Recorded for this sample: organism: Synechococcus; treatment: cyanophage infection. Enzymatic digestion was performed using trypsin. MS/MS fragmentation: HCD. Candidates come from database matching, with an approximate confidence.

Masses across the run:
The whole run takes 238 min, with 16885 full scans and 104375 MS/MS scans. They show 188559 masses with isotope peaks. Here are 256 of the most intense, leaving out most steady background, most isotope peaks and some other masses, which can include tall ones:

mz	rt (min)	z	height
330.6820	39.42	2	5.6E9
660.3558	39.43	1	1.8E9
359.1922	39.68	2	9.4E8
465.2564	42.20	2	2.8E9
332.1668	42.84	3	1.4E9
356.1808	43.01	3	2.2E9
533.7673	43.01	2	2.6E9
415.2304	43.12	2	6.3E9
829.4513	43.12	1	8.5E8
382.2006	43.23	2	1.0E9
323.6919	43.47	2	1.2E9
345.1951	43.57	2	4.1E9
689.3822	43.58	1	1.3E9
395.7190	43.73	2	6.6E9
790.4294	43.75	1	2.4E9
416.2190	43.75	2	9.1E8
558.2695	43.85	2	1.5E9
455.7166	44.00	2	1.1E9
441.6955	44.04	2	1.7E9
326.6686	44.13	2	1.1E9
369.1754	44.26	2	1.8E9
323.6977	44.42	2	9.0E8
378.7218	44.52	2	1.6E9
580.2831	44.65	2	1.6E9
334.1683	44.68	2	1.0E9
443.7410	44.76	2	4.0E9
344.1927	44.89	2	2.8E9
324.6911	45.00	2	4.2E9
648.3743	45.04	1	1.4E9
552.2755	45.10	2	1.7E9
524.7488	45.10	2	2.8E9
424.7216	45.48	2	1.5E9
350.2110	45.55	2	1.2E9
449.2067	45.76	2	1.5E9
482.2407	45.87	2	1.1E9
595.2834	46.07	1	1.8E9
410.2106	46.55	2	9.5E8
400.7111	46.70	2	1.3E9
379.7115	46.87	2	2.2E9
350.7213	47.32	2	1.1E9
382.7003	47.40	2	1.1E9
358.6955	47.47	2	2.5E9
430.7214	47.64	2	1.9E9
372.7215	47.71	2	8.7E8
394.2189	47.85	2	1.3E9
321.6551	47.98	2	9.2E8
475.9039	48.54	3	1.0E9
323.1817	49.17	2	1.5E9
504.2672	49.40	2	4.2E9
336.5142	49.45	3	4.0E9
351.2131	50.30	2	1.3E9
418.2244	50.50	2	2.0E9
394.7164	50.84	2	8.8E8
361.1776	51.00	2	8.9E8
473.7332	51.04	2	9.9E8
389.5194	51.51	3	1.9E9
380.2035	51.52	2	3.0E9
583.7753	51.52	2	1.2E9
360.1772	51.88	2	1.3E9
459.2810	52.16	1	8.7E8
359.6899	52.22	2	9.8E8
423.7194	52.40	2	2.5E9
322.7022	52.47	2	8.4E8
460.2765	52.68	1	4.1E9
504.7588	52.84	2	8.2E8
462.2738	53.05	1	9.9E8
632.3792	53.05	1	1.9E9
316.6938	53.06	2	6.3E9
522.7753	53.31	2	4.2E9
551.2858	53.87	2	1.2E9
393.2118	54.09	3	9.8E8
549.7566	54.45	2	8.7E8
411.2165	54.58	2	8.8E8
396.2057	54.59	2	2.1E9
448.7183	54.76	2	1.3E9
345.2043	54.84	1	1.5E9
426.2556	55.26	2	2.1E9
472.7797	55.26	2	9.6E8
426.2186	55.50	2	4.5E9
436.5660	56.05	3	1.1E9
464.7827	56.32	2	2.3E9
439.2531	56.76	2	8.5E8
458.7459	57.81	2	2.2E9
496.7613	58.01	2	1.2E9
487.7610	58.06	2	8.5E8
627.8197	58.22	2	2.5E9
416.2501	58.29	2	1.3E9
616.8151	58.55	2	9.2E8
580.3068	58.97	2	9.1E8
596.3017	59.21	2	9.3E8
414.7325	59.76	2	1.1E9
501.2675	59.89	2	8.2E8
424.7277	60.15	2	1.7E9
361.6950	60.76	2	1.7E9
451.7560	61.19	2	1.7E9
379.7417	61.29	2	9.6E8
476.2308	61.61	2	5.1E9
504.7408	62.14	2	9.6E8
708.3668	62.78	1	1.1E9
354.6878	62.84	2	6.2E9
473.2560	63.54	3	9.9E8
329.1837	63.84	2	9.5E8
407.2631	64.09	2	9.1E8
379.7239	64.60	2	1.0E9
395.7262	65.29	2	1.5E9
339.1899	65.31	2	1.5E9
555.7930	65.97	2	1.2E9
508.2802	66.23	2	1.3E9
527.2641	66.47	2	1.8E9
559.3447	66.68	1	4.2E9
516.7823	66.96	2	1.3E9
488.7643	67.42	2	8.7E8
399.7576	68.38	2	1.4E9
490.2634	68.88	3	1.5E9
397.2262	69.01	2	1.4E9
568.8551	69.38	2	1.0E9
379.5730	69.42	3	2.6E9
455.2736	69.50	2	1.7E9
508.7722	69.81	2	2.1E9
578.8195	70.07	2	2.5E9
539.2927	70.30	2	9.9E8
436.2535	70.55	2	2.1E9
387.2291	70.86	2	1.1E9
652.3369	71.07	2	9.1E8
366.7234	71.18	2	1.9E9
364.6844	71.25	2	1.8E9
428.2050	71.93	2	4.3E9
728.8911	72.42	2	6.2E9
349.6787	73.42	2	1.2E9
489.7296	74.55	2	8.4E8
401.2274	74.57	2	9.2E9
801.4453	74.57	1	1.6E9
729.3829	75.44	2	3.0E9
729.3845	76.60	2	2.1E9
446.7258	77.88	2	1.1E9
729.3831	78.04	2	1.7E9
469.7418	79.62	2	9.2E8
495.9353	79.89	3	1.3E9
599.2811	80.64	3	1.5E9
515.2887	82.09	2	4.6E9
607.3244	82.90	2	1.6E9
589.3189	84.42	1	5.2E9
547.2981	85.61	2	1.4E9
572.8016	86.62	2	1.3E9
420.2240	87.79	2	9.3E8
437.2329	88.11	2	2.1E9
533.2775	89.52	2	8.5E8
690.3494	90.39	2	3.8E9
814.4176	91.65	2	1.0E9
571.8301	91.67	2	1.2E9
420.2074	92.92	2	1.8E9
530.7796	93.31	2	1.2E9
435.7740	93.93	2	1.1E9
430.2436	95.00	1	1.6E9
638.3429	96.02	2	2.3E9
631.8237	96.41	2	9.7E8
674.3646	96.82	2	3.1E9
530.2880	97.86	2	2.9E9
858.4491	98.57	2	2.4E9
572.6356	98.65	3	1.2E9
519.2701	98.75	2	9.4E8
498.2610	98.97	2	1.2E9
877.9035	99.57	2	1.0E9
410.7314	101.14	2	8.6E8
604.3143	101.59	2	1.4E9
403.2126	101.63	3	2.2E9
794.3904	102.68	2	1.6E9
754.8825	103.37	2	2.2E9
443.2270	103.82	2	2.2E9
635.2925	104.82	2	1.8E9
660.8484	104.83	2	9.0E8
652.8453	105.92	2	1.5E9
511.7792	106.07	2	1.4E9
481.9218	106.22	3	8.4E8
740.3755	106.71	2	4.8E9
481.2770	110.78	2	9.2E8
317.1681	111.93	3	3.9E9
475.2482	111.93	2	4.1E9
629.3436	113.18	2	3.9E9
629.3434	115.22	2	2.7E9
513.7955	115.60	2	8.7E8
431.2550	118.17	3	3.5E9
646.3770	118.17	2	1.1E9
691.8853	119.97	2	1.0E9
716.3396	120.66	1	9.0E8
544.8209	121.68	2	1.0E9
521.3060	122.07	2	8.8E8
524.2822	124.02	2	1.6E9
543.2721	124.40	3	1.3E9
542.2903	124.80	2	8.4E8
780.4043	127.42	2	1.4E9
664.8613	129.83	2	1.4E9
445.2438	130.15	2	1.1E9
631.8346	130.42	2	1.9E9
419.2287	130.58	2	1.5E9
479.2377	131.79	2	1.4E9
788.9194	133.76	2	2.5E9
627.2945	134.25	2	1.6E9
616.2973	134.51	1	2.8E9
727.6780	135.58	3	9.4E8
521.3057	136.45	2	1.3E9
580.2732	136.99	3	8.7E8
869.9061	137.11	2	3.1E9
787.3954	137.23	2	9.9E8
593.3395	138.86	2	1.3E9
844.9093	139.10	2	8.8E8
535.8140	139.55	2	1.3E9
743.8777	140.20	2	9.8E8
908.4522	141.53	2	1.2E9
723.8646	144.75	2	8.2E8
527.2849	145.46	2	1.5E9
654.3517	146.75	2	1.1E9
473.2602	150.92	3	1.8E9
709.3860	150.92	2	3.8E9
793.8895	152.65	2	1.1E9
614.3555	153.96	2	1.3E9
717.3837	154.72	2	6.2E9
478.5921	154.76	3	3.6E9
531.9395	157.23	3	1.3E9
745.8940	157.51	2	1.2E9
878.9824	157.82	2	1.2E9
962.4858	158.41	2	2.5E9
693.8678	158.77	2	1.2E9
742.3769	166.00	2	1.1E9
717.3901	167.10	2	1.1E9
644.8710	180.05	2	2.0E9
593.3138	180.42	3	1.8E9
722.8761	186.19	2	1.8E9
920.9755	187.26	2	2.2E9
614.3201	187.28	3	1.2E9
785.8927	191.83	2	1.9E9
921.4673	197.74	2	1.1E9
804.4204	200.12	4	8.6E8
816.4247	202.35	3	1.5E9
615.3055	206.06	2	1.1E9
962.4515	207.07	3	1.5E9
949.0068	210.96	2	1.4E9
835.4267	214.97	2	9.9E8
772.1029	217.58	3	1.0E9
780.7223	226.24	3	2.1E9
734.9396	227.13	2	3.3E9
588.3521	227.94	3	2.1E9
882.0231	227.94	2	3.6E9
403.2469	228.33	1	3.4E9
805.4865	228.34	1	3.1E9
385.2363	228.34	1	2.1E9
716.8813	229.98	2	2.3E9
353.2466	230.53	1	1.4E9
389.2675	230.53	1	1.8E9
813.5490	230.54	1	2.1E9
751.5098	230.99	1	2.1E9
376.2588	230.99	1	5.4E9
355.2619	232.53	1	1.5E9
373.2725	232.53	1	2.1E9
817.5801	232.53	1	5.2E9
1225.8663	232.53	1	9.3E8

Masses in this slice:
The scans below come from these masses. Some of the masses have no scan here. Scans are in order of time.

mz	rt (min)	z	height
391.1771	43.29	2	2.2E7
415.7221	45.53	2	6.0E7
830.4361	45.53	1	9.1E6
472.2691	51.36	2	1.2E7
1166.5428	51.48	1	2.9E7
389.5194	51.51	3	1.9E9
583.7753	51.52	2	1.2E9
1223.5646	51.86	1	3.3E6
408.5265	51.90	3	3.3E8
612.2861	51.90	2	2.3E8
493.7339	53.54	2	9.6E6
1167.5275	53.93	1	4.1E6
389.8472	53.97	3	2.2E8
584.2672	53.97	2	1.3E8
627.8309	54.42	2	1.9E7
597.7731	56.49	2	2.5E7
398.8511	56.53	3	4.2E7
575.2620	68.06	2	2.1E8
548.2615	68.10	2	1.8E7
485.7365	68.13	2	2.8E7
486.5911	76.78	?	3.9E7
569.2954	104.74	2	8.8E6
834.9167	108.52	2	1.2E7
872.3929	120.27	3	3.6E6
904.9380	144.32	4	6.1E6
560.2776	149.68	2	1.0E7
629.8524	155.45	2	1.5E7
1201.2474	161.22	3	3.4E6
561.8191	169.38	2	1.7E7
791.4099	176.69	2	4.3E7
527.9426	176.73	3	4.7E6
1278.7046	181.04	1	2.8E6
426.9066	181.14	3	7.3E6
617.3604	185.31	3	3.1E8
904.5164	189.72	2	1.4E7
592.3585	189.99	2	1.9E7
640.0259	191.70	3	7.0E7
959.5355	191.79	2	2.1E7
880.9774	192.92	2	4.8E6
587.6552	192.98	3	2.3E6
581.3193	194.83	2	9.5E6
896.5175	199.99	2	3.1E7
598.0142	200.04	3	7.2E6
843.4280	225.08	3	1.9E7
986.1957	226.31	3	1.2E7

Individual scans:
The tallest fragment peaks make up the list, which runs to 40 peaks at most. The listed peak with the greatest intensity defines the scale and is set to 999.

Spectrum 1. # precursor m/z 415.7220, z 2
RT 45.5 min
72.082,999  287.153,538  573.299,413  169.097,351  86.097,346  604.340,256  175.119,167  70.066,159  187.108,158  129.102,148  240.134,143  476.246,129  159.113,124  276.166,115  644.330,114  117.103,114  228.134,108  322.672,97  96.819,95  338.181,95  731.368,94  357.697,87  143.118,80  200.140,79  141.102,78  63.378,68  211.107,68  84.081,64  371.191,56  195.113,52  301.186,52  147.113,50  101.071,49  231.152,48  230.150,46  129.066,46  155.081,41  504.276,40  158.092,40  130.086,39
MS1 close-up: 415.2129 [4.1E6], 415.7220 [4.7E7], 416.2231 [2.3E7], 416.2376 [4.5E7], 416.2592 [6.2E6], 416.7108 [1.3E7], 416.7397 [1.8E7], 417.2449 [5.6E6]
Likeliest peptide: VSAPAETR
How sure: confident, 99%
Annotation:
70.07 immonium P
72.08 immonium V
158.09 y1-NH3
159.11 a2
169.10 b2-H2O
175.12 y1
187.11 b2
230.15 a3
240.13 b3-H2O
276.17 y2
287.15 y5²⁺
322.67 y6²⁺
476.25 y4
573.30 y5
644.33 y6
731.37 y7

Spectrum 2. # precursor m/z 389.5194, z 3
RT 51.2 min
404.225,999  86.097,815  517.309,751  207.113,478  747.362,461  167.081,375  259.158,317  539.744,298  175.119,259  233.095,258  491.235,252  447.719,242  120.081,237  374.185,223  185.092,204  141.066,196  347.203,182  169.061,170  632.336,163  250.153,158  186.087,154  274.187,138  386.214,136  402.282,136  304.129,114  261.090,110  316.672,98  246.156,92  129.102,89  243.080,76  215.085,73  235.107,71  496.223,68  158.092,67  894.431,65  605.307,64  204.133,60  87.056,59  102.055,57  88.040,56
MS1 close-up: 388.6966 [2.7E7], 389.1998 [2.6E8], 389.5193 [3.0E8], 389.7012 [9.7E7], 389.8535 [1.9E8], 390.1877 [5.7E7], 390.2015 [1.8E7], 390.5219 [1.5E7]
Likeliest peptide: ANSFDDDKVR
How sure: confident, 99%
Annotation:
87.06 immonium N
88.04 immonium D
120.08 immonium F
158.09 a2
169.06 b2-NH3
175.12 y1
186.09 b2
207.11 int SF-CO
235.11 int SF
250.15 y4-H2O²⁺
259.16 y4²⁺
274.19 y2
316.67 y5²⁺
374.19 y6²⁺
402.28 y3
447.72 y7²⁺
491.24 y8²⁺
517.31 y4
539.74 y9-NH3²⁺
632.34 y5
747.36 y6
894.43 y7

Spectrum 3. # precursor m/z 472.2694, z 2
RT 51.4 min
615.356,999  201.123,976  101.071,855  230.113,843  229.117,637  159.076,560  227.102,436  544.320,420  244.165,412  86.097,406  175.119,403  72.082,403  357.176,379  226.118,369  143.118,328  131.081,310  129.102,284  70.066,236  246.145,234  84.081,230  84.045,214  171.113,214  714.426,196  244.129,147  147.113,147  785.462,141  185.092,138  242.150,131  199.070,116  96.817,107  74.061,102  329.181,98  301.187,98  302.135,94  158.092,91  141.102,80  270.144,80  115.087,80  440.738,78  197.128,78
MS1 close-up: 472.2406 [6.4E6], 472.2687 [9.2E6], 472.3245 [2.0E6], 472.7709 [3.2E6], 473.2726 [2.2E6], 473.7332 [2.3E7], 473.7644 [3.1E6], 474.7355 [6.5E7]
Likeliest peptide: SAAVAAAQVR
How sure: confident, 99%
Annotation:
72.08 immonium V
84.05 immonium Q-NH3
101.07 immonium Q
131.08 a2
158.09 y1-NH3
159.08 b2
175.12 y1
230.11 b3
242.15 int AAV
301.19 a4
329.18 b4
544.32 y5
615.36 y6
714.43 y7
785.46 y8

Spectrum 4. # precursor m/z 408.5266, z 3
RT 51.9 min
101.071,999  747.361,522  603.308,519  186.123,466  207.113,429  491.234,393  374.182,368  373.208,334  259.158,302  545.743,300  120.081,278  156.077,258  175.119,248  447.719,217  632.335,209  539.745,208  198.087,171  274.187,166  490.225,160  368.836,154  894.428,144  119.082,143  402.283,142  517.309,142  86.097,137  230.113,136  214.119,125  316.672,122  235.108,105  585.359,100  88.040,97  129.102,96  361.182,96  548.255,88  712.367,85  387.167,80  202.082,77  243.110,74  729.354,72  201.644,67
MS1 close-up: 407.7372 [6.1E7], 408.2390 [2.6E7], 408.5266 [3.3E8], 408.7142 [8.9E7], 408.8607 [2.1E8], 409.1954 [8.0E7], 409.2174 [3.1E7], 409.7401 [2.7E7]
Compared with scan 2, this peptide measures about 57.02 Da heavier. Shared peaks include that scan's y4²⁺, y5, y5²⁺, y6, y6²⁺, y7, y7²⁺ and y8²⁺. Moved by the same mass: scan 2's b2 to 243.11.
Likeliest peptide: [Carbamidomethyl]-ANSFDDDKVR
How sure: fairly confident, 90%
Annotation:
88.04 immonium D
101.07 a1
120.08 immonium F
175.12 y1
201.64 y3²⁺
202.08 int NS
207.11 int SF-CO
235.11 int SF
243.11 b2
259.16 y4²⁺
274.19 y2
316.67 y5²⁺
374.18 y6²⁺
402.28 y3
447.72 y7²⁺
491.23 y8²⁺
517.31 y4
539.75 y9-NH3²⁺
548.26 y9²⁺
632.34 y5
729.35 y6-H2O
747.36 y6
894.43 y7

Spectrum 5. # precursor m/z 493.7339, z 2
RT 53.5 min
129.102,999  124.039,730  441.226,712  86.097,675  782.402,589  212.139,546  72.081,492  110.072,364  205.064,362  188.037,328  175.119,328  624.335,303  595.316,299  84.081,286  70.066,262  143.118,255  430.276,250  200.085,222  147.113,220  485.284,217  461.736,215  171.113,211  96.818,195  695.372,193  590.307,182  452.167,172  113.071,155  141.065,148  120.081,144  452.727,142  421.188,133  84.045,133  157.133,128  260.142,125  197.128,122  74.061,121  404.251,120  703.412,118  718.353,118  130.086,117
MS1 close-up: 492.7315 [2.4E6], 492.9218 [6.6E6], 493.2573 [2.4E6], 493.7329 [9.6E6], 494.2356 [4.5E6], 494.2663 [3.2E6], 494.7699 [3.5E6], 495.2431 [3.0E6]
Likeliest peptide: GM[Oxidation]SAGYSGIK
How sure: confident, 99%
Annotation:
84.08 immonium K-NH3
86.10 immonium L/I
129.10 y1-H2O
130.09 y1-NH3
141.07 b2-CH4SO
147.11 y1
205.06 b2
404.25 y4
461.74 parent-CH4SO²⁺
624.34 y6
695.37 y7
782.40 y8

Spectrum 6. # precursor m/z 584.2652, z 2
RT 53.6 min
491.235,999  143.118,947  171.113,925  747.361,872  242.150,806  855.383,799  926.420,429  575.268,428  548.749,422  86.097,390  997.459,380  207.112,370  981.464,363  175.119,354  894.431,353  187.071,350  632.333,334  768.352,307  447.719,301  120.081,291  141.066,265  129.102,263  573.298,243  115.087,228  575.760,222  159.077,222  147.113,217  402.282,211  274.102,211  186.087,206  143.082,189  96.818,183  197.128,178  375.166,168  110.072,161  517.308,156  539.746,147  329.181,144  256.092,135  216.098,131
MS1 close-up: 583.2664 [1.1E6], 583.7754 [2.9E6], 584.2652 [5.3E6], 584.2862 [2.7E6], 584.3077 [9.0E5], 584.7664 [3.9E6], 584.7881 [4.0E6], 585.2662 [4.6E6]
Relative to scan 2, the neutral mass is about 0.98 Da heavier. Recurring here: that scan's y1, y3, y4, y5, y6, y7, y7²⁺ and y8²⁺. Shifted by that mass: scan 2's b2 to 187.07.
Likeliest peptide: AN[Deamidated]SFDDDKVR
How sure: confident, 99%
Annotation:
120.08 immonium F
159.08 a2
175.12 y1
187.07 b2
256.09 b3-H2O
274.10 b3
402.28 y3
447.72 y7²⁺
491.24 y8²⁺
517.31 y4
539.75 y9-H2O²⁺
548.75 y9²⁺
575.27 parent-H2O²⁺
575.76 parent-NH3²⁺
632.33 y5
747.36 y6
894.43 y7
981.46 y8

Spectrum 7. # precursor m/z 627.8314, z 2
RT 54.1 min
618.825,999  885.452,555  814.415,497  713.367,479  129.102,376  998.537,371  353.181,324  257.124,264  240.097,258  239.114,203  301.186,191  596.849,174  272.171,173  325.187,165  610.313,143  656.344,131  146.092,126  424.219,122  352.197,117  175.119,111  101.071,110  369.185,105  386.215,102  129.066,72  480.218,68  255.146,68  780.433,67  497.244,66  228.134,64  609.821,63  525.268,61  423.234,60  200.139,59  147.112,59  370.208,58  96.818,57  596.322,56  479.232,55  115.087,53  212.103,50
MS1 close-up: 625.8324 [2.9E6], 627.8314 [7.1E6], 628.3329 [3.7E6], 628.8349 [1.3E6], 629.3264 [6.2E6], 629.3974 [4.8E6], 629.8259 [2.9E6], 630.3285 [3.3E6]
Likeliest peptide: QQIATGGNVNPR
How sure: confident, 99%
Annotation:
101.07 a1
175.12 y1
212.10 int NP
239.11 b2-H2O
240.10 b2-NH3
255.15 y2-NH3
257.12 b2
272.17 y2
352.20 b3-H2O
353.18 b3-NH3
369.19 y3-NH3
370.21 b3
386.22 y3
423.23 b4-H2O
424.22 b4-NH3
525.27 b5-NH3
618.83 parent-H2O²⁺
713.37 y7
814.42 y8
885.45 y9
998.54 y10

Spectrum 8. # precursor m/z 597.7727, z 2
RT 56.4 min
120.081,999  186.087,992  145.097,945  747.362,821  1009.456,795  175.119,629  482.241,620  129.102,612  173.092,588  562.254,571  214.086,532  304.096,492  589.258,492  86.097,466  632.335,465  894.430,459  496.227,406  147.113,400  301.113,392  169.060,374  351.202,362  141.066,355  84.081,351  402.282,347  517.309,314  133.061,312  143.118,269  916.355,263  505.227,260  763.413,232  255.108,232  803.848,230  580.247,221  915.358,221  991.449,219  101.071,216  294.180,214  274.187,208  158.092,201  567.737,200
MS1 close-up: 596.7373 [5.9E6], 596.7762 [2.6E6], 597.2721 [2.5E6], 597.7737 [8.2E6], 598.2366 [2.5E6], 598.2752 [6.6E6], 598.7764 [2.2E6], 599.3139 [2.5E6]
Relative to scan 2, the neutral mass is about 27.99 Da heavier. Shared peaks include scan 2's b2, y1, y2, y3, y4, y5, y6 and y7. Shifted by that mass, divided by the ion's charge: scan 2's y8²⁺ to 505.23.
Likeliest peptide: ANS[Formyl]FDDDKVR
How sure: fairly confident, 90%
Annotation:
84.08 immonium K-NH3
120.08 immonium F
158.09 a2
169.06 b2-NH3
175.12 y1
186.09 b2
274.19 y2
301.11 b3
402.28 y3
496.23 y8-H2O²⁺
505.23 y8²⁺
517.31 y4
562.25 y9²⁺
589.26 parent-NH3²⁺
632.34 y5
747.36 y6
894.43 y7
991.45 y8-H2O
1009.46 y8

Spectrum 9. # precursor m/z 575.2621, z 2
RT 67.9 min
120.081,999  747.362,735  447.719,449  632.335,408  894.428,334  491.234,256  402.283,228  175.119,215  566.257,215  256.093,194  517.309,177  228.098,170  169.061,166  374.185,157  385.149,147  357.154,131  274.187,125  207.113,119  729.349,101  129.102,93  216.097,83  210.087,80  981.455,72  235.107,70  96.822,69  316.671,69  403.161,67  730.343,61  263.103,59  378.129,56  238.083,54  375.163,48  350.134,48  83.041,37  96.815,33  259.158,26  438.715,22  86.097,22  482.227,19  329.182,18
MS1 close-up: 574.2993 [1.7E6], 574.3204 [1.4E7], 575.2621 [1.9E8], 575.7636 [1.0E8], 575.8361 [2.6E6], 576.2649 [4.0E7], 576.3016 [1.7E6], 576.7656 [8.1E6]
Against scan 2, this peptide measures about 17.03 Da lighter. The peaks in common include scan 2's y4, y5, y5²⁺, y6, y6²⁺, y7, y7²⁺ and y8²⁺. Shifted by that mass: that scan's b2 to 169.06.
Likeliest peptide: AN[Ammonia-loss]SFDDDKVR
How sure: leaning, 75%
Annotation:
120.08 immonium F
169.06 b2
175.12 y1
207.11 int SF-CO
228.10 a3
235.11 int SF
238.08 b3-H2O
256.09 b3
263.10 int FD
274.19 y2
316.67 y5²⁺
350.13 int SFD
374.19 y6²⁺
375.16 a4
378.13 int FDD
385.15 b4-H2O
402.28 y3
403.16 b4
438.72 y7-H2O²⁺
447.72 y7²⁺
482.23 y8-H2O²⁺
491.23 y8²⁺
517.31 y4
566.26 parent-H2O²⁺
632.34 y5
729.35 y6-H2O
730.34 y6-NH3
747.36 y6
894.43 y7
981.46 y8

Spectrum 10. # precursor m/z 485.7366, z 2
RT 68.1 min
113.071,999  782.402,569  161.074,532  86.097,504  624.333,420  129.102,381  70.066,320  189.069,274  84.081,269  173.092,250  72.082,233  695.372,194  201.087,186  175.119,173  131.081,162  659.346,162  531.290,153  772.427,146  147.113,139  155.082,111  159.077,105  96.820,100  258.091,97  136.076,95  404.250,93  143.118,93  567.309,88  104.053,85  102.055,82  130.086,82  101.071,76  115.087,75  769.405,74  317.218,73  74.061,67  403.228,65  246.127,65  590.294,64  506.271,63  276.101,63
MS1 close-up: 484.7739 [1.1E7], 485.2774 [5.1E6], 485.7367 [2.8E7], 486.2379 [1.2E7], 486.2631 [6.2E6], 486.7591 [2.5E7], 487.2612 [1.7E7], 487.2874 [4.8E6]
Relative to scan 5, this peptide measures about 15.99 Da lighter. The peaks in common include that scan's y1, y4, y6, y7 and y8. Shifted by that mass: that scan's b2 to 189.07.
Likeliest peptide: GMSAGYSGIK
How sure: confident, 99%
Annotation:
84.08 immonium K-NH3
86.10 immonium L/I
104.05 immonium M
129.10 y1-H2O
130.09 y1-NH3
131.08 int SA-CO
136.08 immonium Y
147.11 y1
159.08 int SA
161.07 a2
189.07 b2
258.09 b3-H2O
276.10 b3
317.22 y3
404.25 y4
567.31 y5
624.33 y6
695.37 y7
782.40 y8

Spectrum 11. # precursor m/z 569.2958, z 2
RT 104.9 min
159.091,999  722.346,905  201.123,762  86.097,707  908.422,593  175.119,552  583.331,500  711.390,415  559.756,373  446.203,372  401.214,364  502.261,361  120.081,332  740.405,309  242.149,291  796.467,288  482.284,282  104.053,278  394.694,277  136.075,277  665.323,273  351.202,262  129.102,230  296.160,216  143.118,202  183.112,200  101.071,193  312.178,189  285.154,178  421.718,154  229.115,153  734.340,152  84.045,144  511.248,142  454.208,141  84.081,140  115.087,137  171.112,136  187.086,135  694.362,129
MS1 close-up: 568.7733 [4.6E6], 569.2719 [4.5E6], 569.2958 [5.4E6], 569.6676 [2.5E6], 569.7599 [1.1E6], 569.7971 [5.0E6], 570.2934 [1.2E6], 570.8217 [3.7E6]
Likeliest peptide: [Gln->pyro-Glu]-QLAMQTGLHR
How sure: confident, 99%
Annotation:
84.05 a1
86.10 immonium L/I
101.07 immonium Q
104.05 immonium M
175.12 y1
296.16 b3
312.18 y2
421.72 y7²⁺
482.28 y4
583.33 y5
694.36 y6-NH3
711.39 y6
Another precursor seems to contribute: EVWGYTPER (2+, m/z 568.77): y3 401.21, y4 502.26, y5 665.32, y6 722.35, y7 908.42

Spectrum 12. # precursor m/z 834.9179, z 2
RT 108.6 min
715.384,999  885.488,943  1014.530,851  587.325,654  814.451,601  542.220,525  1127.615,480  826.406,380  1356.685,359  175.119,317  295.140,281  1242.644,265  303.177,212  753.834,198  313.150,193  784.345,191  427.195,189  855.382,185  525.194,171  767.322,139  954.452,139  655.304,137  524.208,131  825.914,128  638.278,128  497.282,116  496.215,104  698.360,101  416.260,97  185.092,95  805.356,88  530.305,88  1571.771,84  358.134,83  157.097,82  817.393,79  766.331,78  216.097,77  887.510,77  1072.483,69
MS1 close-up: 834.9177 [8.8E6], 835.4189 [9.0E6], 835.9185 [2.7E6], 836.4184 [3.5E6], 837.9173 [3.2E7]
Likeliest peptide: PSQNDLEAVQGNIQR
How sure: confident, 99%
Annotation:
157.10 a2
175.12 y1
185.09 b2
216.10 int SQ
295.14 b3-H2O
303.18 y2
313.15 b3
358.13 int QND
416.26 y3
427.20 b4
524.21 b5-H2O
525.19 b5-NH3
530.31 y4
542.22 b5
587.33 y5
638.28 b6-NH3
655.30 b6
698.36 y6-NH3
715.38 y6
766.33 b7-H2O
767.32 b7-NH3
784.35 b7
814.45 y7
825.91 parent-H2O²⁺
826.41 parent-NH3²⁺
855.38 b8
885.49 y8
954.45 b9
1014.53 y9
1127.62 y10
1242.64 y11
1356.69 y12
1571.77 y14

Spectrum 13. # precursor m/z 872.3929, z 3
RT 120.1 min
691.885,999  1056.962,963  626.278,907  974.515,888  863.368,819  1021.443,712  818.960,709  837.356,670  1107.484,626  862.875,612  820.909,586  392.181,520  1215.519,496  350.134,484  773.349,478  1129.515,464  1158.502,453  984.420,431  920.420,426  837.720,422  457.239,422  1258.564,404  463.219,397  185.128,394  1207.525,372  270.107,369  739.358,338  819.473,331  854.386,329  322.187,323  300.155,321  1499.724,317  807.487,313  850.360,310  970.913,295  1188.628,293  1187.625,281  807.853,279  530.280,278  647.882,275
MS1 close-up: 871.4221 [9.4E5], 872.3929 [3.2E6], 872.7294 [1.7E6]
Likeliest peptide: LADTTATELEQFHC[Carbamidomethyl]GANAEDQHR via the M+1 peak
How sure: fairly confident, 90%
Annotation:
185.13 b2
300.16 b3
970.91 y16²⁺
1021.44 y17²⁺
1056.96 y18²⁺
1107.48 y19²⁺
1215.52 y21²⁺

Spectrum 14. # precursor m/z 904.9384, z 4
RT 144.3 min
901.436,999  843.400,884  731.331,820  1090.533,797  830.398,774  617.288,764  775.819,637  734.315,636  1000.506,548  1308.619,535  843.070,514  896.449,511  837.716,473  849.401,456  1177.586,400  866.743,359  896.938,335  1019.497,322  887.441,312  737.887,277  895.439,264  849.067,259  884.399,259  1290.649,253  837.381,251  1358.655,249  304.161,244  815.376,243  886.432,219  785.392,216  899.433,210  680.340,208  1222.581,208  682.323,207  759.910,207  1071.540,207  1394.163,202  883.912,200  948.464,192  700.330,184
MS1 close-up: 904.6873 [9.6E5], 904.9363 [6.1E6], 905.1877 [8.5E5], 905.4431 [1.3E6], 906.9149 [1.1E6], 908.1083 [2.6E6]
Likeliest peptide: YPLSSGDGHLEVATTRPETM[Oxidation]LGDTAVAVNPTDER via the M+1 peak
How sure: tentative, 50%
Annotation:
304.16 y2
617.29 y5
731.33 y6
815.38 b23³⁺
830.40 y7
849.07 b24³⁺
849.40 b24³⁺ 13C
901.44 y8
1000.51 y9
1071.54 y10
1222.58 b23²⁺
1308.62 b25²⁺

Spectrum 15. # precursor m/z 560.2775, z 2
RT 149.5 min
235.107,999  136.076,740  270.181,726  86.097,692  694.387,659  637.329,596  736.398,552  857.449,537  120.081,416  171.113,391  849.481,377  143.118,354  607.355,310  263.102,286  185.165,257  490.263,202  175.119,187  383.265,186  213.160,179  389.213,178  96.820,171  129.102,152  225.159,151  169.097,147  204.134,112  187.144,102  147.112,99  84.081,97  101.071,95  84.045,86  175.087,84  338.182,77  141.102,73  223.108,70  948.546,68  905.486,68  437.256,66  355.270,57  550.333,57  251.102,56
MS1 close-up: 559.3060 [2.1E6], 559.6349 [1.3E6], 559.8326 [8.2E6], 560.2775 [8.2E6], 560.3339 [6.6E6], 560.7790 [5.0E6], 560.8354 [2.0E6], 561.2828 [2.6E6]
Likeliest peptide: DFYSGLVYR
How sure: confident, 99%
Annotation:
86.10 immonium L/I
120.08 immonium F
136.08 immonium Y
143.12 int GL-CO
171.11 int GL
175.12 y1
185.17 int LV-CO
213.16 int LV
223.11 int YS-CO
235.11 a2
251.10 int YS
263.10 b2
270.18 int GLV
338.18 y2
550.33 y4
607.36 y5
694.39 y6
857.45 y7

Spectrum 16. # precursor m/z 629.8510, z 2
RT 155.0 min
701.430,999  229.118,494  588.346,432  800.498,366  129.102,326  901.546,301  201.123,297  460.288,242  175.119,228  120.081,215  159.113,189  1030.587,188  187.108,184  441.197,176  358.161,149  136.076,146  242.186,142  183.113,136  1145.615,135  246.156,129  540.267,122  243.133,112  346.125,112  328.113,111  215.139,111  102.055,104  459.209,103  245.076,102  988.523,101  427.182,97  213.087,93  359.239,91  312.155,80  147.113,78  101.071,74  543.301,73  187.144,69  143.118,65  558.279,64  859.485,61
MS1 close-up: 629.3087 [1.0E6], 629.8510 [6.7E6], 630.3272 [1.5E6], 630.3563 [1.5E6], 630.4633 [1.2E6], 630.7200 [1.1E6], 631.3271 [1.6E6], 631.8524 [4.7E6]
Likeliest peptide: LDETVLQTLAR
How sure: confident, 99%
Annotation:
101.07 immonium Q
102.06 immonium E
175.12 y1
187.14 int TL-CO
201.12 a2
215.14 int TL
229.12 b2
245.08 int DE
246.16 y2
328.11 int DET-H2O
346.13 int DET
358.16 b3
359.24 y3
441.20 b4-H2O
459.21 b4
460.29 y4
540.27 b5-H2O
558.28 b5
588.35 y5
701.43 y6
800.50 y7
901.55 y8
1030.59 y9
1145.62 y10

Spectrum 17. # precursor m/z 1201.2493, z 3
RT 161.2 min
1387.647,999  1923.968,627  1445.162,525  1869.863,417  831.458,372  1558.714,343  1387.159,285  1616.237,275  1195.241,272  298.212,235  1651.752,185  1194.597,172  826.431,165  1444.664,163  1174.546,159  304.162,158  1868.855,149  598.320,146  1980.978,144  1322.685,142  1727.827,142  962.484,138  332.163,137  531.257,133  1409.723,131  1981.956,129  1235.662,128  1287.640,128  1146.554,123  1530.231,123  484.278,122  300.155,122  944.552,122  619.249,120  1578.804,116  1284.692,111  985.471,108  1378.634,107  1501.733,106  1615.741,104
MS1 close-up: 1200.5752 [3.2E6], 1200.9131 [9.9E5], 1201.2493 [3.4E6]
Likeliest peptide: unidentified

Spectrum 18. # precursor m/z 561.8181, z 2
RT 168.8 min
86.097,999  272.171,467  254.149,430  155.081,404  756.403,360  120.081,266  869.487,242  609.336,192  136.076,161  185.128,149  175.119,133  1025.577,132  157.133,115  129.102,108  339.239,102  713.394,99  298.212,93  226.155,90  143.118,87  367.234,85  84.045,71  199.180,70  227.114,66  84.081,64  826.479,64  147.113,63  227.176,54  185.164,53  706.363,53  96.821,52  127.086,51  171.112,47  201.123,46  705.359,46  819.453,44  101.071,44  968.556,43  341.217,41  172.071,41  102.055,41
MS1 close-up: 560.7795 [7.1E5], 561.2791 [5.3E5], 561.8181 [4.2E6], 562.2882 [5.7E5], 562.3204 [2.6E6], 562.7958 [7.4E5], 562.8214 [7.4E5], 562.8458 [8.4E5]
Likeliest peptide: PGVIFGYLTR
How sure: confident, 99%
Annotation:
86.10 immonium L/I
120.08 immonium F
127.09 a2
136.08 immonium Y
155.08 b2
175.12 y1
226.16 a3
254.15 b3
339.24 a4
367.23 b4
609.34 y5
756.40 y6
869.49 y7
968.56 y8
1025.58 y9

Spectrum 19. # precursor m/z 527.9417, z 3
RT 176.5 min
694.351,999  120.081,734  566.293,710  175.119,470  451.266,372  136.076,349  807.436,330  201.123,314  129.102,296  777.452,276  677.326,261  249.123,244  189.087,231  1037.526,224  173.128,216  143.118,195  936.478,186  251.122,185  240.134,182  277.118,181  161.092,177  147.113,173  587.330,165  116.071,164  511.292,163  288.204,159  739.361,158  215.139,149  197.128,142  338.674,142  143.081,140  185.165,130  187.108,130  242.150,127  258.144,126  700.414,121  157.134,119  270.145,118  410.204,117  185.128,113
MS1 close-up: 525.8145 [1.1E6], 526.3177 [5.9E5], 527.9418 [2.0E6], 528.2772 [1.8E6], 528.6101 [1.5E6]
Likeliest peptide: STVGTVTEIQDYLR
How sure: confident, 99%
Annotation:
136.08 immonium Y
161.09 a2
173.13 int TV-CO
175.12 y1
189.09 b2
201.12 int TV
240.13 int TVG-H2O
242.15 int IQ
258.14 int TVG
270.15 b3-H2O
288.20 y2
338.67 y5-H2O²⁺
451.27 y3
566.29 y4
677.33 y5-NH3
694.35 y5
807.44 y6
936.48 y7
1037.53 y8

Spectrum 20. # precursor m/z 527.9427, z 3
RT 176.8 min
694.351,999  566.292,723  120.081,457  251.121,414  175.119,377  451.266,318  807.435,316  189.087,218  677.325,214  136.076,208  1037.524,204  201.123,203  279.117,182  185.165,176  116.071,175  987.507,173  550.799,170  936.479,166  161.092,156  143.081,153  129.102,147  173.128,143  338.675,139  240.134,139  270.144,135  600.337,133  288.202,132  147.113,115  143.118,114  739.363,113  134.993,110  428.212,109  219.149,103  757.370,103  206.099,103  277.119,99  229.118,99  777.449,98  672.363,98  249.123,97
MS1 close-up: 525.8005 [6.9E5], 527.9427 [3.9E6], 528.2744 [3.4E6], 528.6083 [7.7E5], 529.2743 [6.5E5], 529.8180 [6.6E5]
The same precursor as scan 19 and at about the same time. Recurring here: scan 19's y1, y2, y3, y4, y5, y6, y7 and y8.
Likeliest peptide: STVGTVTEIQDYLR
How sure: confident, 99%
Annotation:
136.08 immonium Y
161.09 a2
173.13 int TV-CO
175.12 y1
189.09 b2
201.12 int TV
270.14 b3-H2O
288.20 y2
338.68 y5-H2O²⁺
428.21 b5-H2O
451.27 y3
566.29 y4
677.33 y5-NH3
694.35 y5
757.37 b8-H2O
807.44 y6
936.48 y7
1037.52 y8

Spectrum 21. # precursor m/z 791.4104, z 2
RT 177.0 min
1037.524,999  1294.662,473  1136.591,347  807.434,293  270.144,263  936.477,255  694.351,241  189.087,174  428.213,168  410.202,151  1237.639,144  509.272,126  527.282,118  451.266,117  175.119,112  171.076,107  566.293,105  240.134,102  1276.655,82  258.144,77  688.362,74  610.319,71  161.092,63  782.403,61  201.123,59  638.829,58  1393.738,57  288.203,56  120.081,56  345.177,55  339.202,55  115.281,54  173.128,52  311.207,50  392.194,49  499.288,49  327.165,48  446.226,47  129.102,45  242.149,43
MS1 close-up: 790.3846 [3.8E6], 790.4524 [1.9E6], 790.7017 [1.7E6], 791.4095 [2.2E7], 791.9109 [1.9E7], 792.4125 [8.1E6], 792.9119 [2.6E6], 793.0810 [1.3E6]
Same neutral mass as scan 20, at another charge and at about the same time. Shared peaks include that scan's y1, y2, y3, y4, y5, y6, y7 and y8.
Likeliest peptide: STVGTVTEIQDYLR
How sure: confident, 99%
Annotation:
161.09 a2
171.08 b2-H2O
173.13 int TV-CO
175.12 y1
189.09 b2
201.12 int TV
240.13 int TVG-H2O
242.15 int IQ
258.14 int TVG
270.14 b3-H2O
288.20 y2
327.17 b4-H2O
345.18 b4
428.21 b5-H2O
446.23 b5
451.27 y3
527.28 b6-H2O
566.29 y4
610.32 y10-H2O²⁺
638.83 y11-H2O²⁺
688.36 y12-H2O²⁺
694.35 y5
782.40 parent-H2O²⁺
807.43 y6
936.48 y7
1037.52 y8
1136.59 y9
1237.64 y10
1276.66 y11-H2O
1294.66 y11
1393.74 y12

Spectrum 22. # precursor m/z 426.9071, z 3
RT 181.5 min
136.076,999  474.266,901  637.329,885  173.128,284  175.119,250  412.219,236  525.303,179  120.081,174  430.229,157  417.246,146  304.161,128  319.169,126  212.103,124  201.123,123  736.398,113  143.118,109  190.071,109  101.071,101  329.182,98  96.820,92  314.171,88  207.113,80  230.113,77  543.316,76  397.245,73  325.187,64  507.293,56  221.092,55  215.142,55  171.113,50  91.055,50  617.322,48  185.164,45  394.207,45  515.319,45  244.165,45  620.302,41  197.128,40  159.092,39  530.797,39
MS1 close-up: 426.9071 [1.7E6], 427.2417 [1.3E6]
Likeliest peptide: SLQTLVYGLER
How sure: confident, 99%
Annotation:
101.07 immonium Q
136.08 immonium Y
143.12 int GL-CO
171.11 int GL
173.13 a2
175.12 y1
201.12 b2
212.10 int QT-H2O
221.09 int YG
230.11 int QT
304.16 y2
319.17 y5²⁺
329.18 b3
412.22 b4-H2O
417.25 y3
430.23 b4
474.27 y4
515.32 a5
525.30 b5-H2O
530.80 y9-H2O²⁺
543.32 b5
620.30 y5-NH3
637.33 y5
736.40 y6

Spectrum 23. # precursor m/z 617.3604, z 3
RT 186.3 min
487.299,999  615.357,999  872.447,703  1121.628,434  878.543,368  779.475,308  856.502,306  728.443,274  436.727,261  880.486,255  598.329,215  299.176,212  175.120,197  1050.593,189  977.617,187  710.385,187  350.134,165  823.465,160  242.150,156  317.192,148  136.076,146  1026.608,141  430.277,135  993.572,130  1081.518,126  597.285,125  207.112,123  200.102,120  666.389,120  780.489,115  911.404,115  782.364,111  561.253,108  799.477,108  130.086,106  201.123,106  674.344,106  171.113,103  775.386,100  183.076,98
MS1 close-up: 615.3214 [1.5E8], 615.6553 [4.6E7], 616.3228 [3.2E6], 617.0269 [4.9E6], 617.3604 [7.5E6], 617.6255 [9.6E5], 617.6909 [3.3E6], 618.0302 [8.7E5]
Likeliest peptide: EGRPLLLVVPTLEEAGR via the M+1 peak
How sure: confident, 99%
Annotation:
175.12 y1
436.73 y8²⁺
561.25 y5
666.39 b6
674.34 y6
775.39 y7
779.48 b7
872.45 y8
878.54 b8
977.62 b9

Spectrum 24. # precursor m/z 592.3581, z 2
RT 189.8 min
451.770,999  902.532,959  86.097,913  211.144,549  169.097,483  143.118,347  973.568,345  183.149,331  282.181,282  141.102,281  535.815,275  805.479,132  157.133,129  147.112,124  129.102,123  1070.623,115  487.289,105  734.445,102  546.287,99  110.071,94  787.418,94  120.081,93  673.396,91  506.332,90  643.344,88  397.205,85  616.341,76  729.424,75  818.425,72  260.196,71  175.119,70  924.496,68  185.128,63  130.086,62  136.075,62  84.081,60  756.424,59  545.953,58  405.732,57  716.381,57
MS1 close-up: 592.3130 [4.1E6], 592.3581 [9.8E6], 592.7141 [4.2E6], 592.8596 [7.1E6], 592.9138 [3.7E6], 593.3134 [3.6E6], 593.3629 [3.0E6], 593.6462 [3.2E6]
Likeliest peptide: LPAPALDFVLK
How sure: confident, 99%
Annotation:
84.08 immonium K-NH3
86.10 immonium L/I
120.08 immonium F
129.10 y1-H2O
130.09 y1-NH3
141.10 int PA-CO
147.11 y1
157.13 int AL-CO
169.10 int PA
183.15 a2
185.13 int AL
211.14 b2
260.20 y2
282.18 b3
397.21 int PALD
451.77 y8²⁺
487.29 y9²⁺
506.33 y4
535.82 y10²⁺
643.34 int PALDFV
734.45 y6
805.48 y7
902.53 y8
973.57 y9
1070.62 y10

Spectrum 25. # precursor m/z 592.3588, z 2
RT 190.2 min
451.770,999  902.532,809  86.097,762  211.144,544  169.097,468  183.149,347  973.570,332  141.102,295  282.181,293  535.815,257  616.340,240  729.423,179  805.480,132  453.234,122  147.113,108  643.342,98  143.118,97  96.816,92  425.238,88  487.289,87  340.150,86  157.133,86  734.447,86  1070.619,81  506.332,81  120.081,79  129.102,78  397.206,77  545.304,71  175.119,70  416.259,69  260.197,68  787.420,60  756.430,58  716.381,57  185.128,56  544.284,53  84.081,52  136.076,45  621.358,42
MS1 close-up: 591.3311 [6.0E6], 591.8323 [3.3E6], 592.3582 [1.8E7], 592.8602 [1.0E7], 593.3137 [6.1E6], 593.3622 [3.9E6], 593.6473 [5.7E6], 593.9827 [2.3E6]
The same precursor as scan 24 and at about the same time. Recurring here: that scan's y6, y7, y8, y8²⁺, y9, y9²⁺, y10 and y10²⁺.
Likeliest peptide: LPAPALDFVLK
How sure: confident, 99%
Annotation:
84.08 immonium K-NH3
86.10 immonium L/I
120.08 immonium F
129.10 y1-H2O
141.10 int PA-CO
147.11 y1
157.13 int AL-CO
169.10 int PA
183.15 a2
185.13 int AL
211.14 b2
260.20 y2
282.18 b3
397.21 int PALD
451.77 y8²⁺
487.29 y9²⁺
506.33 y4
535.82 y10²⁺
621.36 y5
643.34 int PALDFV
734.45 y6
805.48 y7
902.53 y8
973.57 y9
1070.62 y10

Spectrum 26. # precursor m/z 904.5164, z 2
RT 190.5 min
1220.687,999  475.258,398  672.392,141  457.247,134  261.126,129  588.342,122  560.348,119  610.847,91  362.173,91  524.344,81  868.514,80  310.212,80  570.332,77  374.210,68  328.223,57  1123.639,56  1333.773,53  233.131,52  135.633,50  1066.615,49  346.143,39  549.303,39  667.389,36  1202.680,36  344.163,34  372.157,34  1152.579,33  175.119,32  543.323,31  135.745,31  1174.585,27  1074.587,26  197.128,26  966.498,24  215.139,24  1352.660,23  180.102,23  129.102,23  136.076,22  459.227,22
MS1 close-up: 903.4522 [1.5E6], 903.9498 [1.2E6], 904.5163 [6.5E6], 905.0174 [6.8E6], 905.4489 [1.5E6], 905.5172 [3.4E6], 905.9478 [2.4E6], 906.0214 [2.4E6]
Likeliest peptide: LTLM[Oxidation]IPGPTPVPESVLK
How sure: confident, 99%
Annotation:
129.10 y1-H2O
197.13 b2-H2O
215.14 b2
233.13 int LM[Oxidation]-CO
261.13 int LM[Oxidation]
310.21 b3-H2O
328.22 b3
344.16 int TLM[Oxidation]-H2O
362.17 int TLM[Oxidation]
374.21 int LM[Oxidation]I
457.25 b4-H2O
475.26 b4
524.34 b5-CH4SO
549.30 int PGPTPV
560.35 a5
570.33 b5-H2O
588.34 b5
610.85 y12²⁺
667.39 y13²⁺
672.39 y6
868.51 y8
1066.62 y10
1123.64 y11
1202.68 y12-H2O
1220.69 y12
1333.77 y13

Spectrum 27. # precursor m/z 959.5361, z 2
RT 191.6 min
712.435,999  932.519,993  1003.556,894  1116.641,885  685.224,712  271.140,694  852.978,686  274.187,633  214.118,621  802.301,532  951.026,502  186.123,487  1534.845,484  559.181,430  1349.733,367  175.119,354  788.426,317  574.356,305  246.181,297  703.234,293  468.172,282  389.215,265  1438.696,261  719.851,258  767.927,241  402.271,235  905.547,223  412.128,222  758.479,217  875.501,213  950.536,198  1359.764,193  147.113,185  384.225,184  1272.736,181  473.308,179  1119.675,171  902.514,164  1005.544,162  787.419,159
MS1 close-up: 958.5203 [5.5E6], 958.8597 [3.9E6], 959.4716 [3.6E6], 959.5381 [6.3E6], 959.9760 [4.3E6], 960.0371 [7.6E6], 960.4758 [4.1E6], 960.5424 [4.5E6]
Likeliest peptide: NVGIGKDDTLFALTAGVVK
How sure: confident, 99%
Annotation:
147.11 y1
186.12 a2
214.12 b2
246.18 y2
271.14 b3
384.23 b4
402.27 y4
473.31 y5
574.36 y6
758.48 y8
767.93 y15²⁺
787.42 b16²⁺
852.98 y17²⁺
902.51 y18²⁺
905.55 y9
950.54 parent-H2O²⁺
951.03 parent-NH3²⁺
1119.68 y11
1349.73 y13
1534.85 y15

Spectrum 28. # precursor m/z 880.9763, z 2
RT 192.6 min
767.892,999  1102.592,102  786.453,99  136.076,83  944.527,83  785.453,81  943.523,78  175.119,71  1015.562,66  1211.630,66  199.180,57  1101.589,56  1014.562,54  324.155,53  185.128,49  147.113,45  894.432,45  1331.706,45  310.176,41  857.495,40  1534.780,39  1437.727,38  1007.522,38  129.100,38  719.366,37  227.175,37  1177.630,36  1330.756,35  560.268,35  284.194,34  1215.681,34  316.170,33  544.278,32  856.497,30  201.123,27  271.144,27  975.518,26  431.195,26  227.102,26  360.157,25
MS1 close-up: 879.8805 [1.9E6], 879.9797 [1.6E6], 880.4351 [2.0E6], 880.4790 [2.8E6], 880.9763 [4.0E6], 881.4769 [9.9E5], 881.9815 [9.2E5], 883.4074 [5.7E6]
Likeliest peptide: IIPPEPAEQLISYYK
How sure: confident, 99%
Annotation:
136.08 immonium Y
147.11 y1
199.18 a2
201.12 int IS
227.10 int PE
227.18 b2
310.18 y2
324.16 int PPE
560.27 y4
719.37 y12²⁺
767.89 y13²⁺
975.52 b9
1211.63 y10
1437.73 y12
1534.78 y13

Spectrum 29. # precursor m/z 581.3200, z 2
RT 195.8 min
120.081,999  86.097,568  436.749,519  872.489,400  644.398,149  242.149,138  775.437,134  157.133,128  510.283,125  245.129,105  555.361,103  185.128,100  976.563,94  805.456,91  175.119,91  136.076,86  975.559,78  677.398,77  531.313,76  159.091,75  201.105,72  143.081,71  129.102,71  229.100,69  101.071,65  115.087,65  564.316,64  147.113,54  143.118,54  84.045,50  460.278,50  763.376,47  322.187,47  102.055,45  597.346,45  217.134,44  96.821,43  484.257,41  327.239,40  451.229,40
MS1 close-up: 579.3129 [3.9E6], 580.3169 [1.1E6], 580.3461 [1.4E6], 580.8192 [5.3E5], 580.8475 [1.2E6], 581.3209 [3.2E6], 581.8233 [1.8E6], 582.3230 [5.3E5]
Likeliest peptide: AAFPMLAALEK
How sure: confident, 99%
Annotation:
84.05 immonium E-H2O
86.10 immonium L/I
102.06 immonium E
115.09 a2
120.08 immonium F
129.10 y1-H2O
143.08 b2
147.11 y1
157.13 int LA-CO
185.13 int LA
201.11 int PM-CO
217.13 int FP-CO
229.10 int PM
245.13 int FP
436.75 y8²⁺
460.28 y4
484.26 int PMLAA
510.28 y9²⁺
531.31 y5
597.35 int PMLAAL
644.40 y6
775.44 y7
872.49 y8

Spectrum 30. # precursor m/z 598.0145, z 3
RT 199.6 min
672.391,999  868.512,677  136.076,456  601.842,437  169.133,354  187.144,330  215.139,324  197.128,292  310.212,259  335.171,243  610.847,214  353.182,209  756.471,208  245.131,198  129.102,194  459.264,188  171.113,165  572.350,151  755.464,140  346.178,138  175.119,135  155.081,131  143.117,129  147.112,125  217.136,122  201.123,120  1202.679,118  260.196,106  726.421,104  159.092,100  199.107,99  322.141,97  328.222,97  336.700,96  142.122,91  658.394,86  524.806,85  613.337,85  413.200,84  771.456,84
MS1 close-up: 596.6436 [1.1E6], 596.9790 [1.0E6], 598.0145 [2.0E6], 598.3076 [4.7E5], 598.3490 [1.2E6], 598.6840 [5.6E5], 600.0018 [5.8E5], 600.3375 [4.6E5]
Relative to scan 26, this peptide measures about 16.00 Da lighter. Recurring here: scan 26's b2, b3, y6, y8 and y12²⁺. Moved by the same mass: that scan's b4 to 459.26, b5 to 572.35.
Likeliest peptide: LTLMIPGPTPVPESVLK
How sure: confident, 99%
Annotation:
129.10 y1-H2O
147.11 y1
155.08 int PG
171.11 int PT-CO
187.14 a2
197.13 b2-H2O
199.11 int PT
215.14 b2
217.14 int LM-CO
245.13 int LM
260.20 y2
310.21 b3-H2O
328.22 b3
336.70 y6²⁺
346.18 int TLM
353.18 int PGPT
413.20 int VPES
459.26 b4
524.81 y10-H2O²⁺
572.35 b5
601.84 y12-H2O²⁺
610.85 y12²⁺
672.39 y6
726.42 b7
771.46 y7
868.51 y8
1202.68 y12-H2O

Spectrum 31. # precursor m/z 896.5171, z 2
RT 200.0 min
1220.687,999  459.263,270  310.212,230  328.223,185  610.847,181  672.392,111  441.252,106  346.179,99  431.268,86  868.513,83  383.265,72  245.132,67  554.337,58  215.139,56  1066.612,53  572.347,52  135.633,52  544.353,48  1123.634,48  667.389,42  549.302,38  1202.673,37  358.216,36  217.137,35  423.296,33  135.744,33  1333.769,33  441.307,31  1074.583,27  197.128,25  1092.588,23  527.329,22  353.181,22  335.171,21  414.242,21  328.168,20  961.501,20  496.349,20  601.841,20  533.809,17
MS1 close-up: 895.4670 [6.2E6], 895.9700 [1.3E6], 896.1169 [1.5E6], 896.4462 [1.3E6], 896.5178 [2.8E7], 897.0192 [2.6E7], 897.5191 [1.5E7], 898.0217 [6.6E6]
Same neutral mass as scan 30, in a different charge state and at about the same time. Shared peaks include scan 30's b2, b3, b4, b5, y6, y8 and y12²⁺.
Likeliest peptide: LTLMIPGPTPVPESVLK
How sure: confident, 99%
Annotation:
197.13 b2-H2O
215.14 b2
217.14 int LM-CO
245.13 int LM
310.21 b3-H2O
328.17 int TLM-H2O
328.22 b3
346.18 int TLM
353.18 int PGPT
358.22 int LMI
431.27 a4
441.25 b4-H2O
459.26 b4
533.81 y10²⁺
544.35 a5
549.30 int PGPTPV
554.34 b5-H2O
572.35 b5
601.84 y12-H2O²⁺
610.85 y12²⁺
667.39 y13²⁺
672.39 y6
868.51 y8
1066.61 y10
1123.63 y11
1202.67 y12-H2O
1220.69 y12
1333.77 y13

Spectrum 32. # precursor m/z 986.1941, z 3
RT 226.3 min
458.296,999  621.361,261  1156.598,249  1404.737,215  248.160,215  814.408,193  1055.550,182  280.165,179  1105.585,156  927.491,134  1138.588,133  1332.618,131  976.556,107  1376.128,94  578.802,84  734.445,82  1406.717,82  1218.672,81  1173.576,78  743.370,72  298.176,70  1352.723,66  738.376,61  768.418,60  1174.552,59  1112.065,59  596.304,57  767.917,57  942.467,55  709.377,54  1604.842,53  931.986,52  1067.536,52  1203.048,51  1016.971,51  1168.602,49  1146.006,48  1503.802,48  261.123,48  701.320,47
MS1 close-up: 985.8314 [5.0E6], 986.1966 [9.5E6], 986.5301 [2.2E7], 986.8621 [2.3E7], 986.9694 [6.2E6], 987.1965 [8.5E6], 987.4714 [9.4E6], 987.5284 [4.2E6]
Likeliest peptide: LPADAQFALQTPVTVGELENQLYPITK
How sure: confident, 98%
Annotation:
248.16 y2
261.12 int YP
280.17 int TPV-H2O
298.18 int TPV
458.30 y4
596.30 b6
621.36 y5
734.45 y6
743.37 b7
814.41 b8
927.49 b9
1055.55 b10
1105.59 y9
1138.59 b11-H2O
1156.60 b11
1218.67 y10
1352.72 b13
1404.74 y12
1503.80 y13
1604.84 y14

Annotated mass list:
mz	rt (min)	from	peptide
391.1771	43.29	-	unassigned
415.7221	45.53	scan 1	VSAPAETR
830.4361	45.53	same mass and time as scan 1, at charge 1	VSAPAETR
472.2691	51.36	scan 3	SAAVAAAQVR
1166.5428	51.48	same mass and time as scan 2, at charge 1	ANSFDDDKVR
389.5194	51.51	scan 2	ANSFDDDKVR
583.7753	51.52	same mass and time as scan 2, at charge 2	ANSFDDDKVR
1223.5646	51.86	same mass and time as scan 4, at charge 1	[Carbamidomethyl]-ANSFDDDKVR
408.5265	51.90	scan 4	[Carbamidomethyl]-ANSFDDDKVR
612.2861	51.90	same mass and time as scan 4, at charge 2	[Carbamidomethyl]-ANSFDDDKVR
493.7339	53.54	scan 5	GM[Oxidation]SAGYSGIK
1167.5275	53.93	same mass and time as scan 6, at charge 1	AN[Deamidated]SFDDDKVR
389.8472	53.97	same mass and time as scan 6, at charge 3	AN[Deamidated]SFDDDKVR
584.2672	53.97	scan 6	AN[Deamidated]SFDDDKVR
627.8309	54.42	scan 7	QQIATGGNVNPR
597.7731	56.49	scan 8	ANS[Formyl]FDDDKVR
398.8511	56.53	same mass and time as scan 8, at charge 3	ANS[Formyl]FDDDKVR
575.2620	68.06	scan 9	AN[Ammonia-loss]SFDDDKVR (uncertain)
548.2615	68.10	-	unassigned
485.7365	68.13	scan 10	GMSAGYSGIK
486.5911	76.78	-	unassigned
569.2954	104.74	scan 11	[Gln->pyro-Glu]-QLAMQTGLHR
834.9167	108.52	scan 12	PSQNDLEAVQGNIQR
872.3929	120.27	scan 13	LADTTATELEQFHC[Carbamidomethyl]GANAEDQHR via the M+1 peak
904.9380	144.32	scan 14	YPLSSGDGHLEVATTRPETM[Oxidation]LGDTAVAVNPTDER via the M+1 peak (only a guess)
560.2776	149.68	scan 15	DFYSGLVYR
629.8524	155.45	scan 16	LDETVLQTLAR
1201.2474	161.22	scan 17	unassigned
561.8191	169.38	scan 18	PGVIFGYLTR
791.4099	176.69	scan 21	STVGTVTEIQDYLR
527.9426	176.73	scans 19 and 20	STVGTVTEIQDYLR
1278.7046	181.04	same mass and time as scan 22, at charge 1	SLQTLVYGLER
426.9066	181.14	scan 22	SLQTLVYGLER
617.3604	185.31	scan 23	EGRPLLLVVPTLEEAGR via the M+1 peak
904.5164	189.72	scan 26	LTLM[Oxidation]IPGPTPVPESVLK
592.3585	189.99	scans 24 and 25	LPAPALDFVLK
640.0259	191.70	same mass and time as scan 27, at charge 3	NVGIGKDDTLFALTAGVVK
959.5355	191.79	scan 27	NVGIGKDDTLFALTAGVVK
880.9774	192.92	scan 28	IIPPEPAEQLISYYK
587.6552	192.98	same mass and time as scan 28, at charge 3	IIPPEPAEQLISYYK
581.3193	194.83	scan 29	AAFPMLAALEK
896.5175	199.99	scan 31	LTLMIPGPTPVPESVLK
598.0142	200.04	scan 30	LTLMIPGPTPVPESVLK
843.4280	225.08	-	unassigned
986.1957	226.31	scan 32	LPADAQFALQTPVTVGELENQLYPITK